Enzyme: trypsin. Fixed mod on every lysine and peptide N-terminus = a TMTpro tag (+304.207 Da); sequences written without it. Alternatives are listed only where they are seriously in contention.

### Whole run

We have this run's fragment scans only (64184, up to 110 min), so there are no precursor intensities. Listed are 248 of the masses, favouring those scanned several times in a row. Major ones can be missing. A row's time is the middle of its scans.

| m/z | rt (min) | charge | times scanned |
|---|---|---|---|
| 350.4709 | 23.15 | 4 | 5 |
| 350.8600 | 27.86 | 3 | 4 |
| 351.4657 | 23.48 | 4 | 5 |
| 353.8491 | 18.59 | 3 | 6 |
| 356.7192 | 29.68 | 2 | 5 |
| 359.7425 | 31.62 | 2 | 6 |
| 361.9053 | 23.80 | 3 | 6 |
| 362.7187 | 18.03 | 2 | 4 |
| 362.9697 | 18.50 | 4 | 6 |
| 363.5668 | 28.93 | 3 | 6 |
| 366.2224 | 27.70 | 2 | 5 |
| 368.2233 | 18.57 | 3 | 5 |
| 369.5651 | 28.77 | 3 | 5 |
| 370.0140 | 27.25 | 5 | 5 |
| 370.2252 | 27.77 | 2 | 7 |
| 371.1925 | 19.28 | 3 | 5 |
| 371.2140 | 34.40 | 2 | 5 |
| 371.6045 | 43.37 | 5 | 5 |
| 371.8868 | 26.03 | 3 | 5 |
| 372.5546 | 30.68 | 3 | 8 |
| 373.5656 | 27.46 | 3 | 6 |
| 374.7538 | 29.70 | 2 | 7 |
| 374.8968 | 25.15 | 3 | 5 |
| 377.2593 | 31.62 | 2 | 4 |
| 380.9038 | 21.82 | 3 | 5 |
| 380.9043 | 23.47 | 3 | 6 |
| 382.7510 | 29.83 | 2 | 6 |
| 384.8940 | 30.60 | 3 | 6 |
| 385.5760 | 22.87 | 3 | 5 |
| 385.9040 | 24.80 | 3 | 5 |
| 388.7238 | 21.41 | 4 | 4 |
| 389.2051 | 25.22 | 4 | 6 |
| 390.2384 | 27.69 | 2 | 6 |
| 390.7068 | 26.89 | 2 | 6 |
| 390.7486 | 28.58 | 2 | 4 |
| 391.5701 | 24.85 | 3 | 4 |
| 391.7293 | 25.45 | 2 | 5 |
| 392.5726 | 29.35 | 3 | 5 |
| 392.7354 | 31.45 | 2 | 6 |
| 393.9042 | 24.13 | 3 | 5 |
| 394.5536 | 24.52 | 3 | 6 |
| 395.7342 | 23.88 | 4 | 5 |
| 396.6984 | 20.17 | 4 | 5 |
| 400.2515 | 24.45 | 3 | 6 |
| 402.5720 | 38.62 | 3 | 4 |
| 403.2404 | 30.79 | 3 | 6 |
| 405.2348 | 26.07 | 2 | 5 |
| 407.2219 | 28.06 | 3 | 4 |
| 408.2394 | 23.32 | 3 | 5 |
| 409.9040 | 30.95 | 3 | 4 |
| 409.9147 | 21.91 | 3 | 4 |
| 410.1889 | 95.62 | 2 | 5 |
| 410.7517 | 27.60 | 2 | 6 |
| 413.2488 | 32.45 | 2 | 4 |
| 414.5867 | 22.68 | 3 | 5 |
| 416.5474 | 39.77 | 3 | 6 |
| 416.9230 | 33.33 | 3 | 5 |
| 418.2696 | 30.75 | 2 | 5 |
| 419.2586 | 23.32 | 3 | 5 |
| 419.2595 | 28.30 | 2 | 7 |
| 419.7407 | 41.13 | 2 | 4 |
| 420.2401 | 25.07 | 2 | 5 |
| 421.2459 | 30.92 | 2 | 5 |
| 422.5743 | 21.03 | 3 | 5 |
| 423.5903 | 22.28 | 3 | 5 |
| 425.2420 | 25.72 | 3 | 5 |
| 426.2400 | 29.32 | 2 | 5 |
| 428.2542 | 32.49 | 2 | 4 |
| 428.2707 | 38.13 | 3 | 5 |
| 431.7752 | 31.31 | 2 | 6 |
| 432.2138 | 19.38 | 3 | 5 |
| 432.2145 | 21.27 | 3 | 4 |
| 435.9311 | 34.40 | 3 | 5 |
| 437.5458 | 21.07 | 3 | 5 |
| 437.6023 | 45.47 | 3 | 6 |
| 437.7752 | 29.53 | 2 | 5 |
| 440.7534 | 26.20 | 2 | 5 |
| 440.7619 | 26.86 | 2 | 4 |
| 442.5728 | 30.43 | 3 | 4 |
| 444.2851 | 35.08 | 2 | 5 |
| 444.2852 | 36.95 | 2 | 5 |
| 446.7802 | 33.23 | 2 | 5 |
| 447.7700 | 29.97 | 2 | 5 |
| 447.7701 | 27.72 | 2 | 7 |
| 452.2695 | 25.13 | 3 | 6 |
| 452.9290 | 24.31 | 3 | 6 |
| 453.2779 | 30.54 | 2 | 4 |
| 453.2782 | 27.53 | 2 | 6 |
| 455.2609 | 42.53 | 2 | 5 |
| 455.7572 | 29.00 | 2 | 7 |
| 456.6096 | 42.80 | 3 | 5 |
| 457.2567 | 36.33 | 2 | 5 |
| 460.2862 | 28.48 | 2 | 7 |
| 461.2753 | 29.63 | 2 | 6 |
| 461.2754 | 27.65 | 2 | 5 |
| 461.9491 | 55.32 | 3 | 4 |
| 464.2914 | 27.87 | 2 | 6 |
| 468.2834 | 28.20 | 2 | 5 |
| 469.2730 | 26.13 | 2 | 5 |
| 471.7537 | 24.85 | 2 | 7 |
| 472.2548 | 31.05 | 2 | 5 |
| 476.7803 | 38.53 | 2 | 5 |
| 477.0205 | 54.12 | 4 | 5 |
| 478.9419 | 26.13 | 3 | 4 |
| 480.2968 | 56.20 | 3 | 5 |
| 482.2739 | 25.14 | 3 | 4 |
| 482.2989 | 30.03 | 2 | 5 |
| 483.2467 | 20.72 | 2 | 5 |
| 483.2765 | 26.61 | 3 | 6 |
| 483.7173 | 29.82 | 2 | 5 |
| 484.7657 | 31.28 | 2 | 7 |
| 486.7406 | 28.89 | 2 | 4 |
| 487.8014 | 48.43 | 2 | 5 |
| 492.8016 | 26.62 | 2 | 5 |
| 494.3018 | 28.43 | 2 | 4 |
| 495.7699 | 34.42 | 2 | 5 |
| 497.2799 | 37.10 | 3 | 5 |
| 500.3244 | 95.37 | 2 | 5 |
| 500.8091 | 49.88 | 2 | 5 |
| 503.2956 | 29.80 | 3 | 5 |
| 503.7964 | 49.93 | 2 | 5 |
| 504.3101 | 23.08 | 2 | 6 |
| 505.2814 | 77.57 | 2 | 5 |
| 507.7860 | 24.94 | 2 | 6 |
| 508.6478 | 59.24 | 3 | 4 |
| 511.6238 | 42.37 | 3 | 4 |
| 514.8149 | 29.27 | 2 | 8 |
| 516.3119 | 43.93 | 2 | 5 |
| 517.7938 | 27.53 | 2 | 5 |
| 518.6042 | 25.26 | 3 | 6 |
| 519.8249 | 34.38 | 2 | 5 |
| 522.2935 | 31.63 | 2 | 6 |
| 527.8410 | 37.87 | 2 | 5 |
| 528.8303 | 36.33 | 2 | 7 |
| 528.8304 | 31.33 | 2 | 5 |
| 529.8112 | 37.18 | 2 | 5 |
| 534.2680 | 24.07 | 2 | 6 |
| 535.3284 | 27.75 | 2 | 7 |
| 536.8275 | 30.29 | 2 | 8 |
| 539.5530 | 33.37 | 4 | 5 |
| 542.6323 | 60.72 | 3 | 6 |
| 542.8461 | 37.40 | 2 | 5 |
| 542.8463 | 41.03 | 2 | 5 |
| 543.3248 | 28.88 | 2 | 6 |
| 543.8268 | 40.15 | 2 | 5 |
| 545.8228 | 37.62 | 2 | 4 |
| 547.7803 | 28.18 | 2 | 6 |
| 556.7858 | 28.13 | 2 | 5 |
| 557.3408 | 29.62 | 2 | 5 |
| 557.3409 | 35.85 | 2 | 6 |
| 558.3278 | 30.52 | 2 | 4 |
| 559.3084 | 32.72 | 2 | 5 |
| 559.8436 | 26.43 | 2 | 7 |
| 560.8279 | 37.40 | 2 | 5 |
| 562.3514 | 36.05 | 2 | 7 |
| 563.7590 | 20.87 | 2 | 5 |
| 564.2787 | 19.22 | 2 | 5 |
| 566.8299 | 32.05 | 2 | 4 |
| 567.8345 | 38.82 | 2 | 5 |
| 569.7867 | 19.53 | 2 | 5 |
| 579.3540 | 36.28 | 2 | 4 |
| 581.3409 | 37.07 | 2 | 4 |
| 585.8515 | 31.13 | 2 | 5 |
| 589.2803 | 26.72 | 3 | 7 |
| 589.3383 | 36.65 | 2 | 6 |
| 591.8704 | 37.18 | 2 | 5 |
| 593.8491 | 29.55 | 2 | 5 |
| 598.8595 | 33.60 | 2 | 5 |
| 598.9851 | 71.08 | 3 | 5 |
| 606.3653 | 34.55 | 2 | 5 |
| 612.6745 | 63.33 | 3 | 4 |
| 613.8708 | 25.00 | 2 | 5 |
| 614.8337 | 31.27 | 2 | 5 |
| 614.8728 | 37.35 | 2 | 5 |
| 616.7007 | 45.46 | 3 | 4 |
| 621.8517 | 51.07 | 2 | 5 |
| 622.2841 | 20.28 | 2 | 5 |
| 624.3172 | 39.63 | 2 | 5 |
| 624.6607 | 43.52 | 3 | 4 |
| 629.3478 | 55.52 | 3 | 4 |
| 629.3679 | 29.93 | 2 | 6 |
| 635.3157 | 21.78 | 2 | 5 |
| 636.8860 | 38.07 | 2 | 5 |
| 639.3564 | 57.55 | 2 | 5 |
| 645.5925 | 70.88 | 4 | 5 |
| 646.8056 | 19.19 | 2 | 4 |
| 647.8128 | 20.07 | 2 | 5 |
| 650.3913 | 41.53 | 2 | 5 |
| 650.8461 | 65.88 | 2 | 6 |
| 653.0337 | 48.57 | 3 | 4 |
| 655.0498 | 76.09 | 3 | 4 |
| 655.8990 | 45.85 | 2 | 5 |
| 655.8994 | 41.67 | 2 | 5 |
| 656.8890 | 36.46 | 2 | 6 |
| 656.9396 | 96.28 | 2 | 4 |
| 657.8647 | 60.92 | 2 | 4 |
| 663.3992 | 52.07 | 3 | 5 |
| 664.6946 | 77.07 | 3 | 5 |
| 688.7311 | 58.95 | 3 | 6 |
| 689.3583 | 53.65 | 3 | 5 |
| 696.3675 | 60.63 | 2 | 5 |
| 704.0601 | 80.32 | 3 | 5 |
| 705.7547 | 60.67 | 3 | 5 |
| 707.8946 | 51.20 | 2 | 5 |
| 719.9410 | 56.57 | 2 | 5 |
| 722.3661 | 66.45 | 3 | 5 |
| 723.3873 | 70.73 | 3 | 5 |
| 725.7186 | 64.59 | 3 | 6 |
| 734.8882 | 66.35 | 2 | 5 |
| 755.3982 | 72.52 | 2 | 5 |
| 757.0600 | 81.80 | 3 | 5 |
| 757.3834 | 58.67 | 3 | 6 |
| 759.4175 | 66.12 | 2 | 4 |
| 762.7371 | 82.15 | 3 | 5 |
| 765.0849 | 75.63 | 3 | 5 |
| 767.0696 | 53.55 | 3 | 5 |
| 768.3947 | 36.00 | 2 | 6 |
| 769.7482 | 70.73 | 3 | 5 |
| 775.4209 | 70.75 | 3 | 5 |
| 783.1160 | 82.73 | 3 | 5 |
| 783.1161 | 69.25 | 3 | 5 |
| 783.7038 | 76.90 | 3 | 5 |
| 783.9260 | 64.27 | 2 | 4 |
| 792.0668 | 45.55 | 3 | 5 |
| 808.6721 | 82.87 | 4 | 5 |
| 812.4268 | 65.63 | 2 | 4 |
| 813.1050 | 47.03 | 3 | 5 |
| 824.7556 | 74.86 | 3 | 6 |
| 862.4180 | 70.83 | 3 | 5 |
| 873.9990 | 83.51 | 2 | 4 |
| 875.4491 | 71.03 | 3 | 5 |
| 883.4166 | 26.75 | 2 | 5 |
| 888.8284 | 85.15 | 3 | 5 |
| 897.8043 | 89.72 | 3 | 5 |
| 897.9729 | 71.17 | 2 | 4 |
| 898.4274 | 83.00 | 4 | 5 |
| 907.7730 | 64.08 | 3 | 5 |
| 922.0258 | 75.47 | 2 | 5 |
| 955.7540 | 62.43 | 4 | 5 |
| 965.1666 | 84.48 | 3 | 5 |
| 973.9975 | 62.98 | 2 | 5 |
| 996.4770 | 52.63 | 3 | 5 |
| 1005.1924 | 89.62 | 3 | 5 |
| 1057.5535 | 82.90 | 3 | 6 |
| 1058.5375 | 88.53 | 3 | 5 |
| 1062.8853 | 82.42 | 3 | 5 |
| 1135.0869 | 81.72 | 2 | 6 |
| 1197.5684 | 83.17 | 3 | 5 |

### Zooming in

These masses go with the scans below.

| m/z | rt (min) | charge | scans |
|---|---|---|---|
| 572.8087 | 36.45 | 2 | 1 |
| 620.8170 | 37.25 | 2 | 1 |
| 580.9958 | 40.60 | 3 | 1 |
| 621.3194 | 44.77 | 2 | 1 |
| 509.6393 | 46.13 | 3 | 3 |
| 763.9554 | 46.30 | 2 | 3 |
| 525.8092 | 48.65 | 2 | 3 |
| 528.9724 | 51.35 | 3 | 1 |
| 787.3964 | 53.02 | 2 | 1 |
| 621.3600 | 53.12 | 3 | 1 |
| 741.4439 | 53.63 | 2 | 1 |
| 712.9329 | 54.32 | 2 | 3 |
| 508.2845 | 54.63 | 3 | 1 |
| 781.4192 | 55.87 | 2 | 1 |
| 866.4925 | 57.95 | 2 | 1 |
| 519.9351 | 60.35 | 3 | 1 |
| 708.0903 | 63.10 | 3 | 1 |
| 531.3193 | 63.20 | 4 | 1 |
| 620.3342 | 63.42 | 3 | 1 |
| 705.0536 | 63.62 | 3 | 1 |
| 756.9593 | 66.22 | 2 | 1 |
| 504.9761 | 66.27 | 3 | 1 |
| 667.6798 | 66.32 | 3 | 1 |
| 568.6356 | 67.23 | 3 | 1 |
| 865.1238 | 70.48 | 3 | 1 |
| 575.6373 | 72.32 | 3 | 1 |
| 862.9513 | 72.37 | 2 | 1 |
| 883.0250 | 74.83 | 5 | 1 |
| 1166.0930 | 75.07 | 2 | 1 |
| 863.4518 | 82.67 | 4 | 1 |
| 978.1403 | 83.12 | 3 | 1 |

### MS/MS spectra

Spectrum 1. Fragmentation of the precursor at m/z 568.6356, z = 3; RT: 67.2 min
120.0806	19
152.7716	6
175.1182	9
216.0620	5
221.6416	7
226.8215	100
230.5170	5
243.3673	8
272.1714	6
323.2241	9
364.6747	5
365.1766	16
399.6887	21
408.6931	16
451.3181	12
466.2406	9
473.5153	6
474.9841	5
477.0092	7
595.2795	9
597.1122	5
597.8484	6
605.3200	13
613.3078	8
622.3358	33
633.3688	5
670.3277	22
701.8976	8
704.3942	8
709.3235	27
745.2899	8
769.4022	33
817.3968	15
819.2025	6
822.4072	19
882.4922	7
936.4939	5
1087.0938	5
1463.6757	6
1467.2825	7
ID: TSEFLLNEYQR
Match probability: 99%
Ion assignments: 175.12: y1, 466.24: y3, 595.28: y4, 709.32: y5, 822.41: y6, 622.34: b3, 769.40: b4, 882.49: b5, 120.08: imm(F)

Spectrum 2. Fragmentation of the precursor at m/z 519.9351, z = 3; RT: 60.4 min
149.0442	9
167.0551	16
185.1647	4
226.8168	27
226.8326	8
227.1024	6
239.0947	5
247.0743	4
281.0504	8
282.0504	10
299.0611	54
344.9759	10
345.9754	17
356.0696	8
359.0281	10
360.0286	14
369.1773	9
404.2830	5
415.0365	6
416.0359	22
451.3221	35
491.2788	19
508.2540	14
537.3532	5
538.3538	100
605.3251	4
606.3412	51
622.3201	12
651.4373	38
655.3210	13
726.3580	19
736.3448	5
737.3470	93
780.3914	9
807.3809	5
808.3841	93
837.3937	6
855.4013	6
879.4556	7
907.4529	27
ID: VSDPEAFTMTR
Match probability: 90%
Ion assignments: 508.25: y4, 655.32: y5, 726.36: y6, 855.40: y7, 404.28: b1, 606.34: b3, 837.39: y7-H2O

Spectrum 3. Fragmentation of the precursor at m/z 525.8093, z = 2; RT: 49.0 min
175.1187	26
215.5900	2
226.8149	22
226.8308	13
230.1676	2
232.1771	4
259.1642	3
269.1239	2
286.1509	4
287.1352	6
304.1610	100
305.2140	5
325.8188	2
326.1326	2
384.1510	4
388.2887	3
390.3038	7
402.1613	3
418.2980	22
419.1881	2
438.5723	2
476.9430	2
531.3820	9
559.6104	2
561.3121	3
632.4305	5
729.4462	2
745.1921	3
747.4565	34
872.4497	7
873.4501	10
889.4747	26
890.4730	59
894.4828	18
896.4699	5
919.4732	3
ID: not identified

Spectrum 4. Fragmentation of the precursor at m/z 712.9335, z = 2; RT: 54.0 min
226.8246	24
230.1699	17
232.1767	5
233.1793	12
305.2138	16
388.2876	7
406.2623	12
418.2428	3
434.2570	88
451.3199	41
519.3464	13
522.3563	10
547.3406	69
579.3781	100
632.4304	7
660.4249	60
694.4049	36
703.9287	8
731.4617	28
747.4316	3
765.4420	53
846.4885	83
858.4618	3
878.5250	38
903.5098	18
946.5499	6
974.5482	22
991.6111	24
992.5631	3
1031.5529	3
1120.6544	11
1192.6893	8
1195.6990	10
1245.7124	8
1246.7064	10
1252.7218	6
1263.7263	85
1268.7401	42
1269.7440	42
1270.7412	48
ID: EIIADGAK
Match probability: 99%
Ion assignments: 451.32: y1, 522.36: y2, 579.38: y3, 694.40: y4, 765.44: y5, 878.53: y6, 991.61: y7, 434.26: b1, 547.34: b2, 660.42: b3, 731.46: b4, 846.49: b5, 903.51: b6, 974.55: b7, 747.43: y5-H2O, 406.26: a1, 519.35: a2, 632.43: a3, 946.55: a7, 703.93: prec-H2O++, 305.21: tag ion

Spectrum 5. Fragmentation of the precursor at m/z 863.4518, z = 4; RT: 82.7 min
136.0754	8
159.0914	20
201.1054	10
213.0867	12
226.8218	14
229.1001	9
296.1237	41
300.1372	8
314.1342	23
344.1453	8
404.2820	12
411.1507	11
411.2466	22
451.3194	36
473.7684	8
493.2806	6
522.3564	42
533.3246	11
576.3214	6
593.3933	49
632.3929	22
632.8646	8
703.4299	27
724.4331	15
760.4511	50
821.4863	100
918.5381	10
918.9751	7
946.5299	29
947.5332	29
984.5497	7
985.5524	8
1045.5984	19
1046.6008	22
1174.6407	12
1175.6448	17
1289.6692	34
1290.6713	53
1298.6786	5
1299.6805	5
ID: RLDEVYALYADPDADFDKLAAEQGR as its M+1 isotope
Match probability: 60%
Ion assignments: 918.98: y14++, 576.32: b7++, 632.86: b8++, 136.08: imm(Y)

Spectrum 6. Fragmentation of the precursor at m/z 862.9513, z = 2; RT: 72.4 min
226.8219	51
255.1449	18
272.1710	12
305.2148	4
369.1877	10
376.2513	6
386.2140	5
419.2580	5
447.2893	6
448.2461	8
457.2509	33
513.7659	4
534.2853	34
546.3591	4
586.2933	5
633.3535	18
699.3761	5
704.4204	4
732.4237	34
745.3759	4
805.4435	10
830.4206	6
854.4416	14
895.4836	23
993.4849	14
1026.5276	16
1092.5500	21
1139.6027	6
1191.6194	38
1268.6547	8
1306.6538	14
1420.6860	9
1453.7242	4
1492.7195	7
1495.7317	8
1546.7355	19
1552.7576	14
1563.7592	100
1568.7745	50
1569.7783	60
ID: NDVVYMLEANPR
Match probability: 99%
Ion assignments: 272.17: y2, 386.21: y3, 457.25: y4, 586.29: y5, 699.38: y6, 830.42: y7, 993.48: y8, 1092.55: y9, 1191.62: y10, 1306.65: y11, 419.26: b1, 534.29: b2, 633.35: b3, 732.42: b4, 895.48: b5, 1026.53: b6, 1139.60: b7, 1268.65: b8, 1453.72: b10, 255.14: y2-NH3, 369.19: y3-NH3, 854.44: prec-NH3++, 305.21: tag ion

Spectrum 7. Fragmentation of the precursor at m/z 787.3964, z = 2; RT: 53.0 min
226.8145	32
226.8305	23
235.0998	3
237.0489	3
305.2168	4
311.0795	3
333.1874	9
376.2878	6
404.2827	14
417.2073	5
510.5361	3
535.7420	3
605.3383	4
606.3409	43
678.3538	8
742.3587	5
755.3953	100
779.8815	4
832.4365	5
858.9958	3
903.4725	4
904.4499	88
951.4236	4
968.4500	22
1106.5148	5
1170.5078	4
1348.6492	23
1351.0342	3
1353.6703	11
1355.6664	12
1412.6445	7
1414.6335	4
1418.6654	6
Relative to scan 2, the neutral mass is about 15.99 Da heavier. Shared peaks include scan 2's b1 and b3. Moved by the same mass: that scan's y6 to 742.36.
ID: VSDPEAFTM(ox)TR
Match probability: 90%
Ion assignments: 742.36: y6, 968.45: y8, 1170.51: y10, 404.28: b1, 606.34: b3, 832.44: b5, 903.47: b6, 678.35: y6-CH4SO, 904.45: y8-CH4SO, 951.42: y8-NH3, 1106.51: y10-CH4SO, 376.29: a1, 755.40: prec-CH4SO++, 305.22: tag ion

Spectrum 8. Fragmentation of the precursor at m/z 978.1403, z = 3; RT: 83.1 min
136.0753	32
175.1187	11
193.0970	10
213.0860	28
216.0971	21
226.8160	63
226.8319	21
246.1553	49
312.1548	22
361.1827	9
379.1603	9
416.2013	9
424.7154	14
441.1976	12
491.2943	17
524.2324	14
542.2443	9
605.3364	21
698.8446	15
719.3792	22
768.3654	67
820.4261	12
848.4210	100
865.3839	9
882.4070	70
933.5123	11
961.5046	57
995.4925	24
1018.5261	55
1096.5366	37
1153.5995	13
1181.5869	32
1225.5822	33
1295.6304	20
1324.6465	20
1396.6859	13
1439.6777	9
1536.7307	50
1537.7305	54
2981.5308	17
ID: WNNEIGYNTPDVETINPYFDAR
Match probability: 99%
Ion assignments: 175.12: y1, 246.16: y2, 361.18: y3, 768.37: y6, 882.41: y7, 995.49: y8, 1096.54: y9, 1225.58: y10, 1324.65: y11, 1439.68: y12, 1536.73: y13, 491.29: b1, 605.34: b2, 719.38: b3, 848.42: b4, 961.50: b5, 1018.53: b6, 1181.59: b7, 1295.63: b8, 1396.69: b9, 865.38: y7-NH3, 820.43: a4, 933.51: a5, 1153.60: a7, 213.09: PD internal, 216.10: NT internal, 312.15: PDV internal, 379.16: YNT internal, 441.20: PDVE internal, 542.24: PDVET internal, 136.08: imm(Y), 1537.73: y13 M+1

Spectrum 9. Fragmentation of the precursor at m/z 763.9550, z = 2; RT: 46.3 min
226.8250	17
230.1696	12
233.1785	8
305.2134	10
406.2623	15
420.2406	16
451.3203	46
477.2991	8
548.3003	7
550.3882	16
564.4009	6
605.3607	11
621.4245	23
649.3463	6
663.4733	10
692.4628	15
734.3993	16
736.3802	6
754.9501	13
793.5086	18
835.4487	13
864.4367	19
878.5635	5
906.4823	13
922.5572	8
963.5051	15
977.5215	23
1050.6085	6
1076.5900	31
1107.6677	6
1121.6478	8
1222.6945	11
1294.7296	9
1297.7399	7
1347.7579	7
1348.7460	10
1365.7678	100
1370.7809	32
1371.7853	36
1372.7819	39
ID: TAQETAGLK
Match probability: 99%
Ion assignments: 451.32: y1, 564.40: y2, 621.42: y3, 692.46: y4, 793.51: y5, 922.56: y6, 1050.61: y7, 1121.65: y8, 406.26: b1, 477.30: b2, 605.36: b3, 734.40: b4, 835.45: b5, 906.48: b6, 963.51: b7, 1076.59: b8, 754.95: prec-H2O++, 305.21: tag ion
Likely co-fragmented peptide: DQTSQIVK [z=2] - 548.30: b2, 550.39: y2, 649.35: b3, 663.47: y3, 736.38: b4, 864.44: b5, 878.56: y5, 977.52: b6, 1107.67: y7

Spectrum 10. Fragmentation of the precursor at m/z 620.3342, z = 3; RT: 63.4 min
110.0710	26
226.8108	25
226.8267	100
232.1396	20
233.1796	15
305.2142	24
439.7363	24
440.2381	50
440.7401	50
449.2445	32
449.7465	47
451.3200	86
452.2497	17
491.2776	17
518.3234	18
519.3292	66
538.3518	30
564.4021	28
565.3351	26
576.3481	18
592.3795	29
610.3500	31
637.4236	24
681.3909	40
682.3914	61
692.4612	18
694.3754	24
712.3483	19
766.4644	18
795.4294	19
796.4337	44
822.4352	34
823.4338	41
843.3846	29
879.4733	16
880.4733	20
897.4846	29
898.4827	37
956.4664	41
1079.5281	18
ID: YDEMLHEVSK
Match probability: 95%
Ion assignments: 451.32: y1, 538.35: y2, 637.42: y3, 766.46: y4, 712.35: b3, 843.38: b4, 956.47: b5, 110.07: imm(H), 305.21: tag ion

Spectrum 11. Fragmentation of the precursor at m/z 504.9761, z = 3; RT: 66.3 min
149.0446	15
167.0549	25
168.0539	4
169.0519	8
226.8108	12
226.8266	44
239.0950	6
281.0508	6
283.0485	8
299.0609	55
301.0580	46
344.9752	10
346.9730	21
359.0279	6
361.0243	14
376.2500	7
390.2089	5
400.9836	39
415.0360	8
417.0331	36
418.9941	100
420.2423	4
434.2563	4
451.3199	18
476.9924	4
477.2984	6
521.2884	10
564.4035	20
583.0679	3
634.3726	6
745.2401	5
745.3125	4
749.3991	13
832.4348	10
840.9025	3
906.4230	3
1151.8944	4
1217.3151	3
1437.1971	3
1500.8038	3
ID: DTIDTVLK
Match probability: 90%
Ion assignments: 451.32: y1, 564.40: y2, 420.24: b1, 521.29: b2, 634.37: b3, 749.40: b4, 832.43: b5-H2O

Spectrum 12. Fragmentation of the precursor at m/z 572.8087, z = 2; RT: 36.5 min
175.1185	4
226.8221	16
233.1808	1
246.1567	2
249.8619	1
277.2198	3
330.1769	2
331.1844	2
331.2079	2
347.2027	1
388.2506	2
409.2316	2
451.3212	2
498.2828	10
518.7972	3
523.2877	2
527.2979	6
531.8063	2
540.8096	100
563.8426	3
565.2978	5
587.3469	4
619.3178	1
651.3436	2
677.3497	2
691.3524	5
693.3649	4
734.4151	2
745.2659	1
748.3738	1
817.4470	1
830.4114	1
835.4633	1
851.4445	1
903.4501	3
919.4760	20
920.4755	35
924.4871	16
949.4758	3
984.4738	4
ID: M(ox)AQFTAR
Match probability: 90%
Ion assignments: 175.12: y1, 246.16: y2, 347.20: y3, 693.36: y6, 523.29: b2, 651.34: b3, 330.18: y3-NH3, 587.35: b3-CH4SO, 734.42: b4-CH4SO, 835.46: b5-CH4SO, 540.81: prec-CH4SO++

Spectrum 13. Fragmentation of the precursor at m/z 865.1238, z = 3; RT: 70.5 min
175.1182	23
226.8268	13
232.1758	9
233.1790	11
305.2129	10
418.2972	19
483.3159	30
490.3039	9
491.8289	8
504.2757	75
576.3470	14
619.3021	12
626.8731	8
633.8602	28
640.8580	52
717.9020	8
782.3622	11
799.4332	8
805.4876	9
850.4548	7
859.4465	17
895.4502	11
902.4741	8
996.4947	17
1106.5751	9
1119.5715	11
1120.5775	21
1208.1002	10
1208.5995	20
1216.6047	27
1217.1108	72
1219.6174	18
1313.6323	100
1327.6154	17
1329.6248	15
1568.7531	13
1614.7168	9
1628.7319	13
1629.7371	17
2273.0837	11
ID: LKEGEDPGYTLYDLSER
Match probability: 98%
Ion assignments: 175.12: y1, 504.28: y4, 619.30: y5, 782.36: y6, 895.45: y7, 996.49: y8, 1313.63: y11, 1614.72: y14, 418.30: b1, 717.90: b8++, 799.43: b9++, 859.45: prec-NH3+++, 305.21: tag ion

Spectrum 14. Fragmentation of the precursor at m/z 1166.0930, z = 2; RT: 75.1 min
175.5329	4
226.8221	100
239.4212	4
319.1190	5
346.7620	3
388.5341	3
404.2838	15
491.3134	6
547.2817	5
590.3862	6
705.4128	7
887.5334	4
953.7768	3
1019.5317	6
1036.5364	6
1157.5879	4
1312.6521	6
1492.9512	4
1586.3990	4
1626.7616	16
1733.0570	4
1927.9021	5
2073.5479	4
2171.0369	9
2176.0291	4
ID: VSVDGQEFEATAFVTSPSR
Match probability: 90%
Ion assignments: 547.28: y5, 1036.54: y10, 1312.65: y12, 1626.76: y15, 1927.90: y18, 404.28: b1, 491.31: b2, 590.39: b3, 705.41: b4, 1019.53: b7, 1157.59: prec-NH3++

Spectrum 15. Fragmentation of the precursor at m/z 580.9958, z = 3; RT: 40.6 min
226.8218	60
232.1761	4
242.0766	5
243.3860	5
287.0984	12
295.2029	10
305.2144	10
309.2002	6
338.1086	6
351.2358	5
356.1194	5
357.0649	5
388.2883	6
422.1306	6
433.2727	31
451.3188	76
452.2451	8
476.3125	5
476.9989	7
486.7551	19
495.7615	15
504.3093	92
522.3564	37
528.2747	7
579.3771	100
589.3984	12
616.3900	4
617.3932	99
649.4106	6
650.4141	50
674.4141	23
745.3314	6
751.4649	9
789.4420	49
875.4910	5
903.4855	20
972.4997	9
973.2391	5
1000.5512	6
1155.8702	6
ID: QAIGDNSTAGAK
Match probability: 99%
Ion assignments: 451.32: y1, 522.36: y2, 579.38: y3, 650.41: y4, 751.46: y5, 433.27: b1, 504.31: b2, 617.39: b3, 674.41: b4, 789.44: b5, 903.49: b6, 972.50: b7-H2O, 476.31: a2, 589.40: a3, 875.49: a6, 287.10: GDN internal, 305.21: tag ion

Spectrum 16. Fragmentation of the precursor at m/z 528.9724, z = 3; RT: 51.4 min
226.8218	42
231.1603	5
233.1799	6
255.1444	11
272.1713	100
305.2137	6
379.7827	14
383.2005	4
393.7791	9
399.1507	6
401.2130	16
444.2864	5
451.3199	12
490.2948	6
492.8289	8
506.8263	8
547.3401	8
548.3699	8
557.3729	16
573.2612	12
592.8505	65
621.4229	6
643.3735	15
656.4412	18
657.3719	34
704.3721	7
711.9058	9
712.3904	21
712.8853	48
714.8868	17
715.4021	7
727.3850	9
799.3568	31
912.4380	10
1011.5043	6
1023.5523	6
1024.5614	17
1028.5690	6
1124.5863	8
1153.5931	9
ID: RIVLPEGDEPR
Match probability: 99%
Ion assignments: 272.17: y2, 401.21: y3, 573.26: y5, 799.36: y7, 912.44: y8, 1011.50: y9, 1124.59: y10, 231.16: b1++, 393.78: b4++, 506.83: b6++, 592.85: b8++, 657.37: b9++, 255.14: y2-NH3, 383.20: y3-H2O, 557.37: b2-NH3, 656.44: b3-NH3, 399.15: PEGD internal, 305.21: tag ion

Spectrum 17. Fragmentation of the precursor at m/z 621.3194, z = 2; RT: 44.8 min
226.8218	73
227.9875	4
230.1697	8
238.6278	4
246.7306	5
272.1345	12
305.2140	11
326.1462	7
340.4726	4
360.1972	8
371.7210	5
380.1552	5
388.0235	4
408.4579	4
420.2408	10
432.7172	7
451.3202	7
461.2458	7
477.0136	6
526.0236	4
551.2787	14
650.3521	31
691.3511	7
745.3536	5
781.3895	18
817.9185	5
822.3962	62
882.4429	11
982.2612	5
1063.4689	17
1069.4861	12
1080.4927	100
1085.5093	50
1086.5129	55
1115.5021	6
ID: DMVMTANR
Match probability: 99%
Ion assignments: 360.20: y3, 461.25: y4, 691.35: y6, 822.40: y7, 420.24: b1, 551.28: b2, 650.35: b3, 781.39: b4, 882.44: b5, 272.13: y2-NH3, 305.21: tag ion

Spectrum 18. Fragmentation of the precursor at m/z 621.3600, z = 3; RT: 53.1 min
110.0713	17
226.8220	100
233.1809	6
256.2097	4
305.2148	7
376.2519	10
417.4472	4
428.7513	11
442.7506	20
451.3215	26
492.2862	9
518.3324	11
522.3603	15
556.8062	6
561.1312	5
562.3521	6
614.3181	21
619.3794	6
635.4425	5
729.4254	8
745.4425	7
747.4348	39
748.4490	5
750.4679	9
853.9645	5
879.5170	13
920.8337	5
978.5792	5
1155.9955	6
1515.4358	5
ID: GGVTQHVEDLAK
Match probability: 99%
Ion assignments: 451.32: y1, 522.36: y2, 635.44: y3, 750.47: y4, 879.52: y5, 978.58: y6, 518.33: b3, 619.38: b4, 747.43: b5, 442.75: b6++, 492.29: b7++, 556.81: b8++, 614.32: b9++, 729.43: b5-H2O, 110.07: imm(H), 305.21: tag ion

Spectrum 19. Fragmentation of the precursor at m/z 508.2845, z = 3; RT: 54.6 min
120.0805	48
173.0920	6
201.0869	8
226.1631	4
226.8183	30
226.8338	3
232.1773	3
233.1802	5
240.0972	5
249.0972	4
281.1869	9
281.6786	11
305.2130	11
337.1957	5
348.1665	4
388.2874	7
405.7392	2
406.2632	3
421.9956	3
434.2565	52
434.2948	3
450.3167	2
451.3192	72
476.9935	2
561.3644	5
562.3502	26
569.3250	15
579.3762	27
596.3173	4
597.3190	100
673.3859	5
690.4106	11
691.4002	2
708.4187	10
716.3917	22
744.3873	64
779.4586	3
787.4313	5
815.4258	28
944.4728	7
ID: EYFAEQK
Match probability: 99%
Ion assignments: 451.32: y1, 226.16: y1++, 579.38: y2, 708.42: y3, 779.46: y4, 434.26: b1, 597.32: b2, 744.39: b3, 815.43: b4, 944.47: b5, 434.29: y1-NH3, 561.36: y2-H2O, 562.35: y2-NH3, 281.68: y2-NH3++, 690.41: y3-H2O, 691.40: y3-NH3, 406.26: a1, 569.33: a2, 716.39: a3, 787.43: a4, 173.09: AE-CO internal, 201.09: AE internal, 120.08: imm(F), 305.21: tag ion

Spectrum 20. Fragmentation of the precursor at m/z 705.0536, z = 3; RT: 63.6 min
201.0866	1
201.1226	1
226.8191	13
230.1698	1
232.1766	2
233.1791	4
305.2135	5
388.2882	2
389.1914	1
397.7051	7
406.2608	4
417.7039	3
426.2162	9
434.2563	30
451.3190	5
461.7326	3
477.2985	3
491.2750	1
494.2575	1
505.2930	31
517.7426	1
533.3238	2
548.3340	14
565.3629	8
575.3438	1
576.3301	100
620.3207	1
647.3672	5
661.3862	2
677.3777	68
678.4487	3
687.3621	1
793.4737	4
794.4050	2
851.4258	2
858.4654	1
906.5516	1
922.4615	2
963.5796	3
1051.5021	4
ID: EVNM(ox)GAEVGIDLNK
Match probability: 99%
Ion assignments: 451.32: y1, 565.36: y2, 678.45: y3, 793.47: y4, 906.55: y5, 963.58: y6, 434.26: b1, 533.32: b2, 647.37: b3, 794.41: b4, 851.43: b5, 922.46: b6, 1051.50: b7, 548.33: y2-NH3, 858.47: b6-CH4SO, 406.26: a1, 305.21: tag ion

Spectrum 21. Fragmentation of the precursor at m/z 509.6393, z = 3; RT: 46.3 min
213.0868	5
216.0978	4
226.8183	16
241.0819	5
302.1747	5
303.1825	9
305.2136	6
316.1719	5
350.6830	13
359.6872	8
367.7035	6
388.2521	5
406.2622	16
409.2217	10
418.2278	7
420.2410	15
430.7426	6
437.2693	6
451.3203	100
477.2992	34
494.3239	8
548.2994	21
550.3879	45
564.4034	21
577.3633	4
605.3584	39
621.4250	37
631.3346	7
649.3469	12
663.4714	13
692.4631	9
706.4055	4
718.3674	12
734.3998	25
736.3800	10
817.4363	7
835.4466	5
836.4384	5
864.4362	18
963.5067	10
The same neutral mass as scan 9, in a different charge state and at about the same time. Recurring here: scan 9's b3, b4, b5, b7, y1, y2, y3 and y4.
ID: TAQETAGLK
Match probability: 99%
Ion assignments: 451.32: y1, 564.40: y2, 621.43: y3, 692.46: y4, 406.26: b1, 477.30: b2, 605.36: b3, 734.40: b4, 835.45: b5, 963.51: b7, 388.25: y5-H2O++, 817.44: b5-H2O, 577.36: a3, 706.41: a4, 305.21: tag ion
Likely co-fragmented peptide: DQTSQIVK [z=3] - 548.30: b2, 550.39: y2, 649.35: b3, 663.47: y3, 736.38: b4, 864.44: b5

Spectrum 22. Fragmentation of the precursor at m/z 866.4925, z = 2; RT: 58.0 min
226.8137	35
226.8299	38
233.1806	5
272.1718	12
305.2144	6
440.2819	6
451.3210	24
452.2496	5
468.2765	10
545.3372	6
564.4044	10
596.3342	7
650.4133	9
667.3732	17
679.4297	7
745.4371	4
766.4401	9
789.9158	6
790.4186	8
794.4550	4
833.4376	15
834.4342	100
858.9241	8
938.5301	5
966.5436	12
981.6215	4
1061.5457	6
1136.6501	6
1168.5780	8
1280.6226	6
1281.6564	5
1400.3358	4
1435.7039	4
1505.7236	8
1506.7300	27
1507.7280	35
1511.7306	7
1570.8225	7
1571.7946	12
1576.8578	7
ID: YQAVTADDIK
Match probability: 99%
Ion assignments: 451.32: y1, 564.40: y2, 679.43: y3, 794.46: y4, 966.54: y6, 1136.65: y8, 468.28: b1, 596.33: b2, 667.37: b3, 766.44: b4, 938.53: b6, 1168.58: b8, 1281.66: b9, 440.28: a1, 305.21: tag ion

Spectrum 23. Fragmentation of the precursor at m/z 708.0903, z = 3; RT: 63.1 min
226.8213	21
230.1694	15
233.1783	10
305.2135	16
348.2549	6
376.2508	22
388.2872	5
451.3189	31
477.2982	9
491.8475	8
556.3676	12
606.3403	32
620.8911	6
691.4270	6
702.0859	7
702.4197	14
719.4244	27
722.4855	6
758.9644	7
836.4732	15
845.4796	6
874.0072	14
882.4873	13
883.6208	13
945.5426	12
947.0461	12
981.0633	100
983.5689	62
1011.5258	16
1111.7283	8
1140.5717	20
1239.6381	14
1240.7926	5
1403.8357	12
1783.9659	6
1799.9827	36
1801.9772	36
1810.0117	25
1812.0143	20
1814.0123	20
ID: ATEIYEEVKK
Match probability: 99%
Ion assignments: 451.32: y1, 883.62: y2, 491.85: y3++, 1111.73: y4, 556.37: y4++, 620.89: y5++, 1403.84: y6, 702.42: y6++, 758.96: y7++, 874.01: y9++, 376.25: b1, 477.30: b2, 606.34: b3, 719.42: b4, 882.49: b5, 1011.53: b6, 1140.57: b7, 1239.64: b8, 836.47: b9++, 348.25: a1, 691.43: a4, 702.09: prec-H2O+++, 305.21: tag ion

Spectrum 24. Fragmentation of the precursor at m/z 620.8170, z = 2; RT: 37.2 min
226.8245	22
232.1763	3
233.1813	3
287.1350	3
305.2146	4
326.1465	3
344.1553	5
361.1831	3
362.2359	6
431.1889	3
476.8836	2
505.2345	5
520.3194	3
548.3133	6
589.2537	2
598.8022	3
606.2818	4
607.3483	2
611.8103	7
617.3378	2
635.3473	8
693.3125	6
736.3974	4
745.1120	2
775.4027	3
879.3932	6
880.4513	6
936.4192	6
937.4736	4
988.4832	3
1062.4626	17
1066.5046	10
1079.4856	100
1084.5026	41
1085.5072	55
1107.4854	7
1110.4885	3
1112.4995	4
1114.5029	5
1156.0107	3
ID: GWSTGSGER
Match probability: 99%
Ion assignments: 361.18: y3, 505.23: y5, 606.28: y6, 693.31: y7, 879.39: y8, 362.24: b1, 548.31: b2, 635.35: b3, 736.40: b4, 880.45: b6, 937.47: b7, 1066.50: b8, 287.14: y2-NH3, 344.16: y3-NH3, 431.19: y4-NH3, 589.25: y6-NH3, 617.34: b3-H2O, 775.40: b5-H2O, 520.32: a2, 607.35: a3, 611.81: prec-H2O++, 305.21: tag ion

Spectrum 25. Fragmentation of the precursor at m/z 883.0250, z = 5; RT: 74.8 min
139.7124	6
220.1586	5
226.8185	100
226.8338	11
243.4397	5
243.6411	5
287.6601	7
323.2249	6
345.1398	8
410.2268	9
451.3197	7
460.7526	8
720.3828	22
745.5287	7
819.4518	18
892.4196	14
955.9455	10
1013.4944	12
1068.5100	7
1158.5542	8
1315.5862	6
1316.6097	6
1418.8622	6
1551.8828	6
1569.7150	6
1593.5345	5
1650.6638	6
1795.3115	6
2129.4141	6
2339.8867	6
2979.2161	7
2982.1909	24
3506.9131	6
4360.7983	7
ID: no confident match

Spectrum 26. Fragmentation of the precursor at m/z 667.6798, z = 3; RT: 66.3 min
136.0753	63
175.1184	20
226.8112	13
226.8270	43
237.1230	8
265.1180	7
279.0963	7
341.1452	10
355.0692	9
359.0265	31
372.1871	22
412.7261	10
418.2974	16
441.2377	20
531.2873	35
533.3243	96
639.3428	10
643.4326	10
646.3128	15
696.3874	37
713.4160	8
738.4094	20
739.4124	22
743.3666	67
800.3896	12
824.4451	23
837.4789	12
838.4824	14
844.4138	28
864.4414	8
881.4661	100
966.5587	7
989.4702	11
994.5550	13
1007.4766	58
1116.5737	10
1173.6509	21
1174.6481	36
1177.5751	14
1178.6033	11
ID: LDYQGIYTPDQVER
Match probability: 99%
Ion assignments: 175.12: y1, 531.29: y4, 646.31: y5, 743.37: y6, 372.19: y6++, 844.41: y7, 1007.48: y8, 1177.58: y10, 418.30: b1, 533.32: b2, 696.39: b3, 824.45: b4, 881.47: b5, 994.56: b6, 989.47: y8-H2O, 864.44: b5-NH3, 966.56: a6, 237.12: YT-CO internal, 265.12: YT internal, 279.10: DY internal, 341.15: PDQ internal, 136.08: imm(Y)

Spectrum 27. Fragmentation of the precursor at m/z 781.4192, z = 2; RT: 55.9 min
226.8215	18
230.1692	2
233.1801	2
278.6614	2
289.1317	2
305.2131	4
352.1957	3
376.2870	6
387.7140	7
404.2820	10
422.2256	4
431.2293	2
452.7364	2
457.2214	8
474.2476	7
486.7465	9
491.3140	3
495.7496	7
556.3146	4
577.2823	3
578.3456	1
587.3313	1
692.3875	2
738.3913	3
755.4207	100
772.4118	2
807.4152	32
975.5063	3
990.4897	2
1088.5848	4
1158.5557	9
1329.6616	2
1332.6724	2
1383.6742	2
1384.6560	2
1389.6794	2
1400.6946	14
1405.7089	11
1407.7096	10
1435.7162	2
ID: VSSNDPALPAMR
Match probability: 99%
Ion assignments: 474.25: y4, 587.33: y5, 755.42: y7, 1158.56: y11, 404.28: b1, 491.31: b2, 578.35: b3, 692.39: b4, 807.42: b5, 975.51: b7, 1088.58: b8, 289.13: y2-NH3, 457.22: y4-NH3, 738.39: y7-NH3, 376.29: a1, 772.41: prec-H2O++, 305.21: tag ion

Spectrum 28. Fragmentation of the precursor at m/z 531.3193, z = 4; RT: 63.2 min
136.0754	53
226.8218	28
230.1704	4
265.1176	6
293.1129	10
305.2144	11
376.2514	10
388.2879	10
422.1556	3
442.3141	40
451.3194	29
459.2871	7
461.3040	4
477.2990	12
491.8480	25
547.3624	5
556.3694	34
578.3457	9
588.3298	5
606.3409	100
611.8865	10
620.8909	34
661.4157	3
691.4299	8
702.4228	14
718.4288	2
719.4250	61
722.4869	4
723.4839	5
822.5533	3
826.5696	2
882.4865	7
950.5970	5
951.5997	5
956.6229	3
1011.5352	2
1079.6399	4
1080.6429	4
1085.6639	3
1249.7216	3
Same neutral mass as scan 23, in a different charge state and at about the same time. Shared peaks include that scan's b4, b5, b6, y1, y3++, y4++, y5++ and y6++.
ID: ATEIYEEVKK
Match probability: 99%
Ion assignments: 451.32: y1, 442.31: y2++, 491.85: y3++, 556.37: y4++, 620.89: y5++, 702.42: y6++, 376.25: b1, 477.30: b2, 606.34: b3, 719.43: b4, 882.49: b5, 1011.54: b6, 547.36: y4-H2O++, 611.89: y5-H2O++, 459.29: b2-H2O, 588.33: b3-H2O, 578.35: a3, 691.43: a4, 265.12: YE-CO internal, 293.11: YE internal, 422.16: YEE internal, 661.42: EVK internal, 136.08: imm(Y), 305.21: tag ion

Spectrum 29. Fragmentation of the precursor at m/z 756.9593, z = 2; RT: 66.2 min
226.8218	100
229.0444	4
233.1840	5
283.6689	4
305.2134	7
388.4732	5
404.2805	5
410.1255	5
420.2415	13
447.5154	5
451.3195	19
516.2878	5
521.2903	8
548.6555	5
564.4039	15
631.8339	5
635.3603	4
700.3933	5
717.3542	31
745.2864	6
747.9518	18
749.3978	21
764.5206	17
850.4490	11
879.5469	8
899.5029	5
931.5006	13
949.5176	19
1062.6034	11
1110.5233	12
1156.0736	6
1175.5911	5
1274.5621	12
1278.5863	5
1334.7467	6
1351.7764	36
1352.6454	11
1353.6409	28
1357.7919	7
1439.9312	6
The same neutral mass as scan 11, in a different charge state and at about the same time. The peaks in common include scan 11's b1, b2, b4, y1 and y2.
ID: DTIDTVLK
Match probability: 99%
Ion assignments: 451.32: y1, 564.40: y2, 764.52: y4, 879.55: y5, 420.24: b1, 521.29: b2, 749.40: b4, 850.45: b5, 949.52: b6, 1062.60: b7, 931.50: b6-H2O, 747.95: prec-H2O++, 305.21: tag ion

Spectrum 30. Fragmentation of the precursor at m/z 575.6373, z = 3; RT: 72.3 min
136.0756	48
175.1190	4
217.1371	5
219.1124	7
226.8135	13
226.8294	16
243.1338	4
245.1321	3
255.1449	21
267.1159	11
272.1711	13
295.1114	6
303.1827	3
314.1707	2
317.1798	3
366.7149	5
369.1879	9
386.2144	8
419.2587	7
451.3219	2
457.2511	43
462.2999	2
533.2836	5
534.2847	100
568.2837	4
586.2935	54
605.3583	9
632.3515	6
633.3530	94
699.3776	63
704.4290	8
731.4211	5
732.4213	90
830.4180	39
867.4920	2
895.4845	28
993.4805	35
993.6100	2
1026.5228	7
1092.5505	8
Same neutral mass as scan 6, in a different charge state and at about the same time. The peaks in common include scan 6's y2, y3, y4, y5, y6, y7, y8 and y9.
ID: NDVVYMLEANPR
Match probability: 99%
Ion assignments: 175.12: y1, 272.17: y2, 386.21: y3, 457.25: y4, 586.29: y5, 699.38: y6, 830.42: y7, 993.48: y8, 1092.55: y9, 419.26: b1, 534.28: b2, 633.35: b3, 732.42: b4, 895.48: b5, 1026.52: b6, 255.14: y2-NH3, 369.19: y3-NH3, 568.28: y5-H2O, 605.36: a3, 704.43: a4, 867.49: a5, 217.14: ML-CO internal, 243.13: LE internal, 245.13: ML internal, 267.12: YM-CO internal, 295.11: YM internal, 314.17: DVV internal, 136.08: imm(Y)

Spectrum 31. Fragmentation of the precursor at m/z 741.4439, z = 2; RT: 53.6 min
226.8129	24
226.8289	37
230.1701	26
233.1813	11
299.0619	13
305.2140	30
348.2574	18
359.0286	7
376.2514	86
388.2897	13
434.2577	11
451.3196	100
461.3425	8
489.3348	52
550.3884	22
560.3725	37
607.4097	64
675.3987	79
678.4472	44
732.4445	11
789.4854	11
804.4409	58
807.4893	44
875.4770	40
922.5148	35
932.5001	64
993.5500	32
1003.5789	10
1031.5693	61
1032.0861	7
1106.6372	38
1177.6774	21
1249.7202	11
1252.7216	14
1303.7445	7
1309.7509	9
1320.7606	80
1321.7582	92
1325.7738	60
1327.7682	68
ID: ALADEAGVK
Match probability: 99%
Ion assignments: 451.32: y1, 550.39: y2, 607.41: y3, 678.45: y4, 807.49: y5, 922.51: y6, 993.55: y7, 1106.64: y8, 376.25: b1, 489.33: b2, 560.37: b3, 675.40: b4, 804.44: b5, 875.48: b6, 932.50: b7, 1031.57: b8, 789.49: y5-H2O, 348.26: a1, 461.34: a2, 1003.58: a8, 732.44: prec-H2O++, 305.21: tag ion

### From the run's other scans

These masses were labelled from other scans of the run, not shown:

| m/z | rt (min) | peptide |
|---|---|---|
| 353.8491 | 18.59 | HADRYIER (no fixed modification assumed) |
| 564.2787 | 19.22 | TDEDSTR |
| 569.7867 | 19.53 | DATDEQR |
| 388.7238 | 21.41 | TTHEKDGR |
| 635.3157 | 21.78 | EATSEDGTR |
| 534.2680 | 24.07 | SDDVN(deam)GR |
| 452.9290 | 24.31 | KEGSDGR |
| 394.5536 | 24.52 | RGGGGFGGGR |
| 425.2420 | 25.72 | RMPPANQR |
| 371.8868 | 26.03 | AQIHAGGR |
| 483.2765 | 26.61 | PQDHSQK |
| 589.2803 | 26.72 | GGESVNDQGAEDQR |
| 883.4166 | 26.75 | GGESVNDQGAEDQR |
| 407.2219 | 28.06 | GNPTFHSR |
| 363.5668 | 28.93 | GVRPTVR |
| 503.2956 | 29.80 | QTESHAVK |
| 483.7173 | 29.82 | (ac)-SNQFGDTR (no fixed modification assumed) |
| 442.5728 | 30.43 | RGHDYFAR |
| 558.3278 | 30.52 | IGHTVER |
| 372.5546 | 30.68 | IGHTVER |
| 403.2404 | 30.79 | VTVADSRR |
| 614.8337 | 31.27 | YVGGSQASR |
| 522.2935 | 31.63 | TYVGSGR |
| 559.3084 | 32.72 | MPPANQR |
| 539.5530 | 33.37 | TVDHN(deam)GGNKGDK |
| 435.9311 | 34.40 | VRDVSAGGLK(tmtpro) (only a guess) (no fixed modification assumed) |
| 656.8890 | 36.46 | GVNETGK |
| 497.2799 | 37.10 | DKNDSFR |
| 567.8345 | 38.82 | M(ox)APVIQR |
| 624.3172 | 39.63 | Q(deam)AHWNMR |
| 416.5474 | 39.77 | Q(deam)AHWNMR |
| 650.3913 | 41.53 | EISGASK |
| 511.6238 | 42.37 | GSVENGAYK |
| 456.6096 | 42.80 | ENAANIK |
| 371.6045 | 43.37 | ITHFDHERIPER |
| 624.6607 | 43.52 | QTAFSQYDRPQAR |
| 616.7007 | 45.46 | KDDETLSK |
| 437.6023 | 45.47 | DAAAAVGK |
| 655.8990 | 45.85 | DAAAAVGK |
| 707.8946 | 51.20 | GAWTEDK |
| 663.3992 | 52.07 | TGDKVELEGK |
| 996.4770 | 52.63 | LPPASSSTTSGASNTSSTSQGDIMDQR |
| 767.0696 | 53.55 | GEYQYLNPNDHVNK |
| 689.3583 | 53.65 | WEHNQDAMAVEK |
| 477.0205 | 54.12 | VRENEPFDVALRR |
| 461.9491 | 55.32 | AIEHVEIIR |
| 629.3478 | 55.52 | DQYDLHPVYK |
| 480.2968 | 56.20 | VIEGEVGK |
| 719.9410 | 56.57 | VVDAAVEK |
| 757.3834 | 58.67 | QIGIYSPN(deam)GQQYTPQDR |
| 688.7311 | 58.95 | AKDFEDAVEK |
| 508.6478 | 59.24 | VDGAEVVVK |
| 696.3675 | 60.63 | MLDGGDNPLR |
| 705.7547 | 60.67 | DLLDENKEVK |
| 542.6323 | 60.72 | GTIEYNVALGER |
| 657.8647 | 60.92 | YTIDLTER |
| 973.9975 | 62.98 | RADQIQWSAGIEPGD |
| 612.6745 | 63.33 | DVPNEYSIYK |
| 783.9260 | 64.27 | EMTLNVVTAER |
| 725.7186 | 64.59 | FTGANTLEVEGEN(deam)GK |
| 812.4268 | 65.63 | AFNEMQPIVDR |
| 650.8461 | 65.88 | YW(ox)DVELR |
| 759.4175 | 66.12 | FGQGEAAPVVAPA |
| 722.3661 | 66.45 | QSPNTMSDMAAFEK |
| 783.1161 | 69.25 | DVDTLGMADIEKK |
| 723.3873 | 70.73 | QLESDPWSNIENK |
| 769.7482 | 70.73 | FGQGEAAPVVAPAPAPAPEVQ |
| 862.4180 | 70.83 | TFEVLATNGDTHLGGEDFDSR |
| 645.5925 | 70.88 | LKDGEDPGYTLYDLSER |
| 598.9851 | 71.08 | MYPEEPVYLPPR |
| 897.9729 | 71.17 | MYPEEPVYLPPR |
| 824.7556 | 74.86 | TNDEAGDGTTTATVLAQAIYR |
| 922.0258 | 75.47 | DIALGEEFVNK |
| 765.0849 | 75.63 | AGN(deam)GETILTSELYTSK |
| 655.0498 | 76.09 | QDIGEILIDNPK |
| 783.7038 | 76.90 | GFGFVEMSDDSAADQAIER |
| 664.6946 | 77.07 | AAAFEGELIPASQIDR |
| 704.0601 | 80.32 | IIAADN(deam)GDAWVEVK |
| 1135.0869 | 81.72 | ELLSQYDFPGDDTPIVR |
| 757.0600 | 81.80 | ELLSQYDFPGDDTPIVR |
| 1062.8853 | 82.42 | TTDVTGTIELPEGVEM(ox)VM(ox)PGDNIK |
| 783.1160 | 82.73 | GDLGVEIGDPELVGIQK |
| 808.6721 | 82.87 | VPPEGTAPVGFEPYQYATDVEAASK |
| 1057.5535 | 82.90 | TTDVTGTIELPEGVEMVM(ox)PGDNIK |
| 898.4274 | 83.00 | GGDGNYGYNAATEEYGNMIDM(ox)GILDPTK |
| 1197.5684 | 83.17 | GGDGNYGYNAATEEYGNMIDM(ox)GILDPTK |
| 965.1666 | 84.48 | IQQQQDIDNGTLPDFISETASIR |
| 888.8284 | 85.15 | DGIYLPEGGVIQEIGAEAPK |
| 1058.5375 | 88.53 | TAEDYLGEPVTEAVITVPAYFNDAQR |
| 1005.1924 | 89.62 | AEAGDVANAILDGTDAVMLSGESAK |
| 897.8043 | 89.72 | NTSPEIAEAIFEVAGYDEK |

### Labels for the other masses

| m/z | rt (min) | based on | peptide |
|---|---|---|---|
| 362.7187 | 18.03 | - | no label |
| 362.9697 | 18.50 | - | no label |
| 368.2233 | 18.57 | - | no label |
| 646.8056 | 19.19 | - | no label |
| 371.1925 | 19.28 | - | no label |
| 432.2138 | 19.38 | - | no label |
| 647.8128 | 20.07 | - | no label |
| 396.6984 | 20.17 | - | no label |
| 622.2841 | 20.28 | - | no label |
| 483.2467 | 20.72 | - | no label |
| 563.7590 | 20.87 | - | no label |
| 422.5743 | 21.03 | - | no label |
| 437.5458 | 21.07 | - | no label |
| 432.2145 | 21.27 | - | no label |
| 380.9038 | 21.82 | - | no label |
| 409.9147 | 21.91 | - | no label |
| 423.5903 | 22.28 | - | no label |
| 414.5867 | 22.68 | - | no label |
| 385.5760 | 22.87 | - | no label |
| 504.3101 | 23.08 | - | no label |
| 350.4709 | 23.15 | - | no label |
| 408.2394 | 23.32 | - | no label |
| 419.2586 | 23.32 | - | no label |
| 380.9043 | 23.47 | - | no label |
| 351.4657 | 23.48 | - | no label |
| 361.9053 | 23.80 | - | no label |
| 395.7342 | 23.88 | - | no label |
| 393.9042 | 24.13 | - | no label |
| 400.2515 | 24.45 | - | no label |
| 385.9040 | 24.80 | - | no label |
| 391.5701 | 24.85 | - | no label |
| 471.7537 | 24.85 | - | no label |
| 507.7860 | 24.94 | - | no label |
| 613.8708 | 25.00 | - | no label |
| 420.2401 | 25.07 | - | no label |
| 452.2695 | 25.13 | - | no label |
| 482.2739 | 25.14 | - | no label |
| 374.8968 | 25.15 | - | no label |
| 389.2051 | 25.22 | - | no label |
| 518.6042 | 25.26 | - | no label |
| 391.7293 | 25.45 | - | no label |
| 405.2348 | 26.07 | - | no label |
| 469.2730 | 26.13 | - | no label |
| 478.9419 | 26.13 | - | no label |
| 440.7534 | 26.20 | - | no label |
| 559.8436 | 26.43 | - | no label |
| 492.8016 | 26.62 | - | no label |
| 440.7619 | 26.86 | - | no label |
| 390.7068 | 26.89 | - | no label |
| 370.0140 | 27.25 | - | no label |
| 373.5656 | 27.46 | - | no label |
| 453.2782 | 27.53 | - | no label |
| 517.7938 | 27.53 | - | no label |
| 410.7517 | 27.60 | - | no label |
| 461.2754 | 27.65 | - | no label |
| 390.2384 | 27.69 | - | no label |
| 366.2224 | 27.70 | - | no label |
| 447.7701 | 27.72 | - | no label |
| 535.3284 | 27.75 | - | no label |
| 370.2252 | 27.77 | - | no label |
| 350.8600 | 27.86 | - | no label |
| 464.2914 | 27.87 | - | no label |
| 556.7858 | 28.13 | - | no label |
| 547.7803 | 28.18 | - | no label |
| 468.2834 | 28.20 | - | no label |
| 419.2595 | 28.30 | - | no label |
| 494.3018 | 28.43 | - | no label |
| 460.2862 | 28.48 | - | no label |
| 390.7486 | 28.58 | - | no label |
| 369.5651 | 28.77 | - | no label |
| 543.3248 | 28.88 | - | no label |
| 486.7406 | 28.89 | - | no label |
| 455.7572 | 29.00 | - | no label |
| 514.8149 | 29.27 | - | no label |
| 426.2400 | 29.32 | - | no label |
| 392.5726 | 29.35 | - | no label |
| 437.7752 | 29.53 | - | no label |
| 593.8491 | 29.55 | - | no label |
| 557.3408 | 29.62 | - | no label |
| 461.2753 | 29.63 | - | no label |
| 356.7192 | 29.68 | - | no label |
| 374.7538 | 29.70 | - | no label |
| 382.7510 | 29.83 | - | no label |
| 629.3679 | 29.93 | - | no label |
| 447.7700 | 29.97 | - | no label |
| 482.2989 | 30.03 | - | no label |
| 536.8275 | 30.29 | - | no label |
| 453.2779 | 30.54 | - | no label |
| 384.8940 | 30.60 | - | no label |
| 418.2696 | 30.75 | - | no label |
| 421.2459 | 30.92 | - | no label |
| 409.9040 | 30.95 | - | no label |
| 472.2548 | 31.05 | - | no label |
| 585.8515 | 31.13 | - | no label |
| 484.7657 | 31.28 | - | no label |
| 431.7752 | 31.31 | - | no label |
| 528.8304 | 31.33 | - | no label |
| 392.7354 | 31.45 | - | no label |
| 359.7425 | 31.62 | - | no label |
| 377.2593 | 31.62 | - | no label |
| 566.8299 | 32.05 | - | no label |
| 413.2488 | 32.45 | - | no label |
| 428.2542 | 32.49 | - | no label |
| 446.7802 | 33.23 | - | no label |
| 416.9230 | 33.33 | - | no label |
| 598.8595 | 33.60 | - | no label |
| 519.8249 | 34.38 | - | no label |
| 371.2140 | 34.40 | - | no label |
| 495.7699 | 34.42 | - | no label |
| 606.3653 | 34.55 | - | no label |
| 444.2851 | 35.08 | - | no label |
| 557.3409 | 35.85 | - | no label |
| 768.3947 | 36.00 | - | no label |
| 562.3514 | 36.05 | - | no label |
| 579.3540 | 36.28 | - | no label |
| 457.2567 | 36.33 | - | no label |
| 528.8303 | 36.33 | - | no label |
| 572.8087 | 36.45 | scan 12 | M(ox)AQFTAR |
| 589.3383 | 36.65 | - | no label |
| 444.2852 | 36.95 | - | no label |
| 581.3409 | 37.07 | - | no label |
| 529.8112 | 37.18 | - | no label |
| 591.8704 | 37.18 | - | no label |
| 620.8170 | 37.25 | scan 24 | GWSTGSGER |
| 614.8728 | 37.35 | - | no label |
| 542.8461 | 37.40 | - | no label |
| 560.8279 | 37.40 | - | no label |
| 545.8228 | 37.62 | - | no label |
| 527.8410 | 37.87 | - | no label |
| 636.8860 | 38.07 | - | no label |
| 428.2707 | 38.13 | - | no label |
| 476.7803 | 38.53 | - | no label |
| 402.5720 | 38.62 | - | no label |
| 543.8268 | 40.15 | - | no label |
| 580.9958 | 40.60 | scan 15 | QAIGDNSTAGAK |
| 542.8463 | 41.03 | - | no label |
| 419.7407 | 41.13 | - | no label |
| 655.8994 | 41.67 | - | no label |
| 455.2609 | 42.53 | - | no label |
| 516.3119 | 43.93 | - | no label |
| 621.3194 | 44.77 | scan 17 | DMVMTANR |
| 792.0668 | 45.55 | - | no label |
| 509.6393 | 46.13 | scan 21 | TAQETAGLK |
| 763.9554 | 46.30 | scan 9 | TAQETAGLK |
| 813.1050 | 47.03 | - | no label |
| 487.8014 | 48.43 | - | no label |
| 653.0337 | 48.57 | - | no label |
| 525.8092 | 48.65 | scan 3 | no label |
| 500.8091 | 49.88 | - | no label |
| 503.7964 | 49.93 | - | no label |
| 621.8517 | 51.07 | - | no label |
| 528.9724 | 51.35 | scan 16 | RIVLPEGDEPR |
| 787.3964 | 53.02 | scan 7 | VSDPEAFTM(ox)TR |
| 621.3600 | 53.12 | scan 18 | GGVTQHVEDLAK |
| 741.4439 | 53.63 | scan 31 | ALADEAGVK |
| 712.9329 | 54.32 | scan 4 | EIIADGAK |
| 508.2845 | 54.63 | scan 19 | EYFAEQK |
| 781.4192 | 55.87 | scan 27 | VSSNDPALPAMR |
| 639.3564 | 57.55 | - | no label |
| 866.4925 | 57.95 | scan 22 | YQAVTADDIK |
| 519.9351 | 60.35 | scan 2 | VSDPEAFTMTR |
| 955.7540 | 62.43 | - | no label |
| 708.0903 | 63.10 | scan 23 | ATEIYEEVKK |
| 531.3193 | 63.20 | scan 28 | ATEIYEEVKK |
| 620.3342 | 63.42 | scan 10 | YDEMLHEVSK |
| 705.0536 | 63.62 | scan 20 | EVNM(ox)GAEVGIDLNK |
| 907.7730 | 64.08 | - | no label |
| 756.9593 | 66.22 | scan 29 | DTIDTVLK |
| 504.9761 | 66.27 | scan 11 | DTIDTVLK |
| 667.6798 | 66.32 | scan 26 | LDYQGIYTPDQVER |
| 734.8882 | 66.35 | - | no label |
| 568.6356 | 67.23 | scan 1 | TSEFLLNEYQR |
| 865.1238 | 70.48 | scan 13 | LKEGEDPGYTLYDLSER |
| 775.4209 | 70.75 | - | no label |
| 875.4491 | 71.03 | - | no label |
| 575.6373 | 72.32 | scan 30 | NDVVYMLEANPR |
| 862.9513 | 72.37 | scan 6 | NDVVYMLEANPR |
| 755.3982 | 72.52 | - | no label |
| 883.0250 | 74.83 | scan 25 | no label |
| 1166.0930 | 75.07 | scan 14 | VSVDGQEFEATAFVTSPSR |
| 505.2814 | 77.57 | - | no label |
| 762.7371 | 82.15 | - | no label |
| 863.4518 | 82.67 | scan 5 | RLDEVYALYADPDADFDKLAAEQGR as its M+1 isotope (uncertain) |
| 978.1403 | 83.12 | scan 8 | WNNEIGYNTPDVETINPYFDAR |
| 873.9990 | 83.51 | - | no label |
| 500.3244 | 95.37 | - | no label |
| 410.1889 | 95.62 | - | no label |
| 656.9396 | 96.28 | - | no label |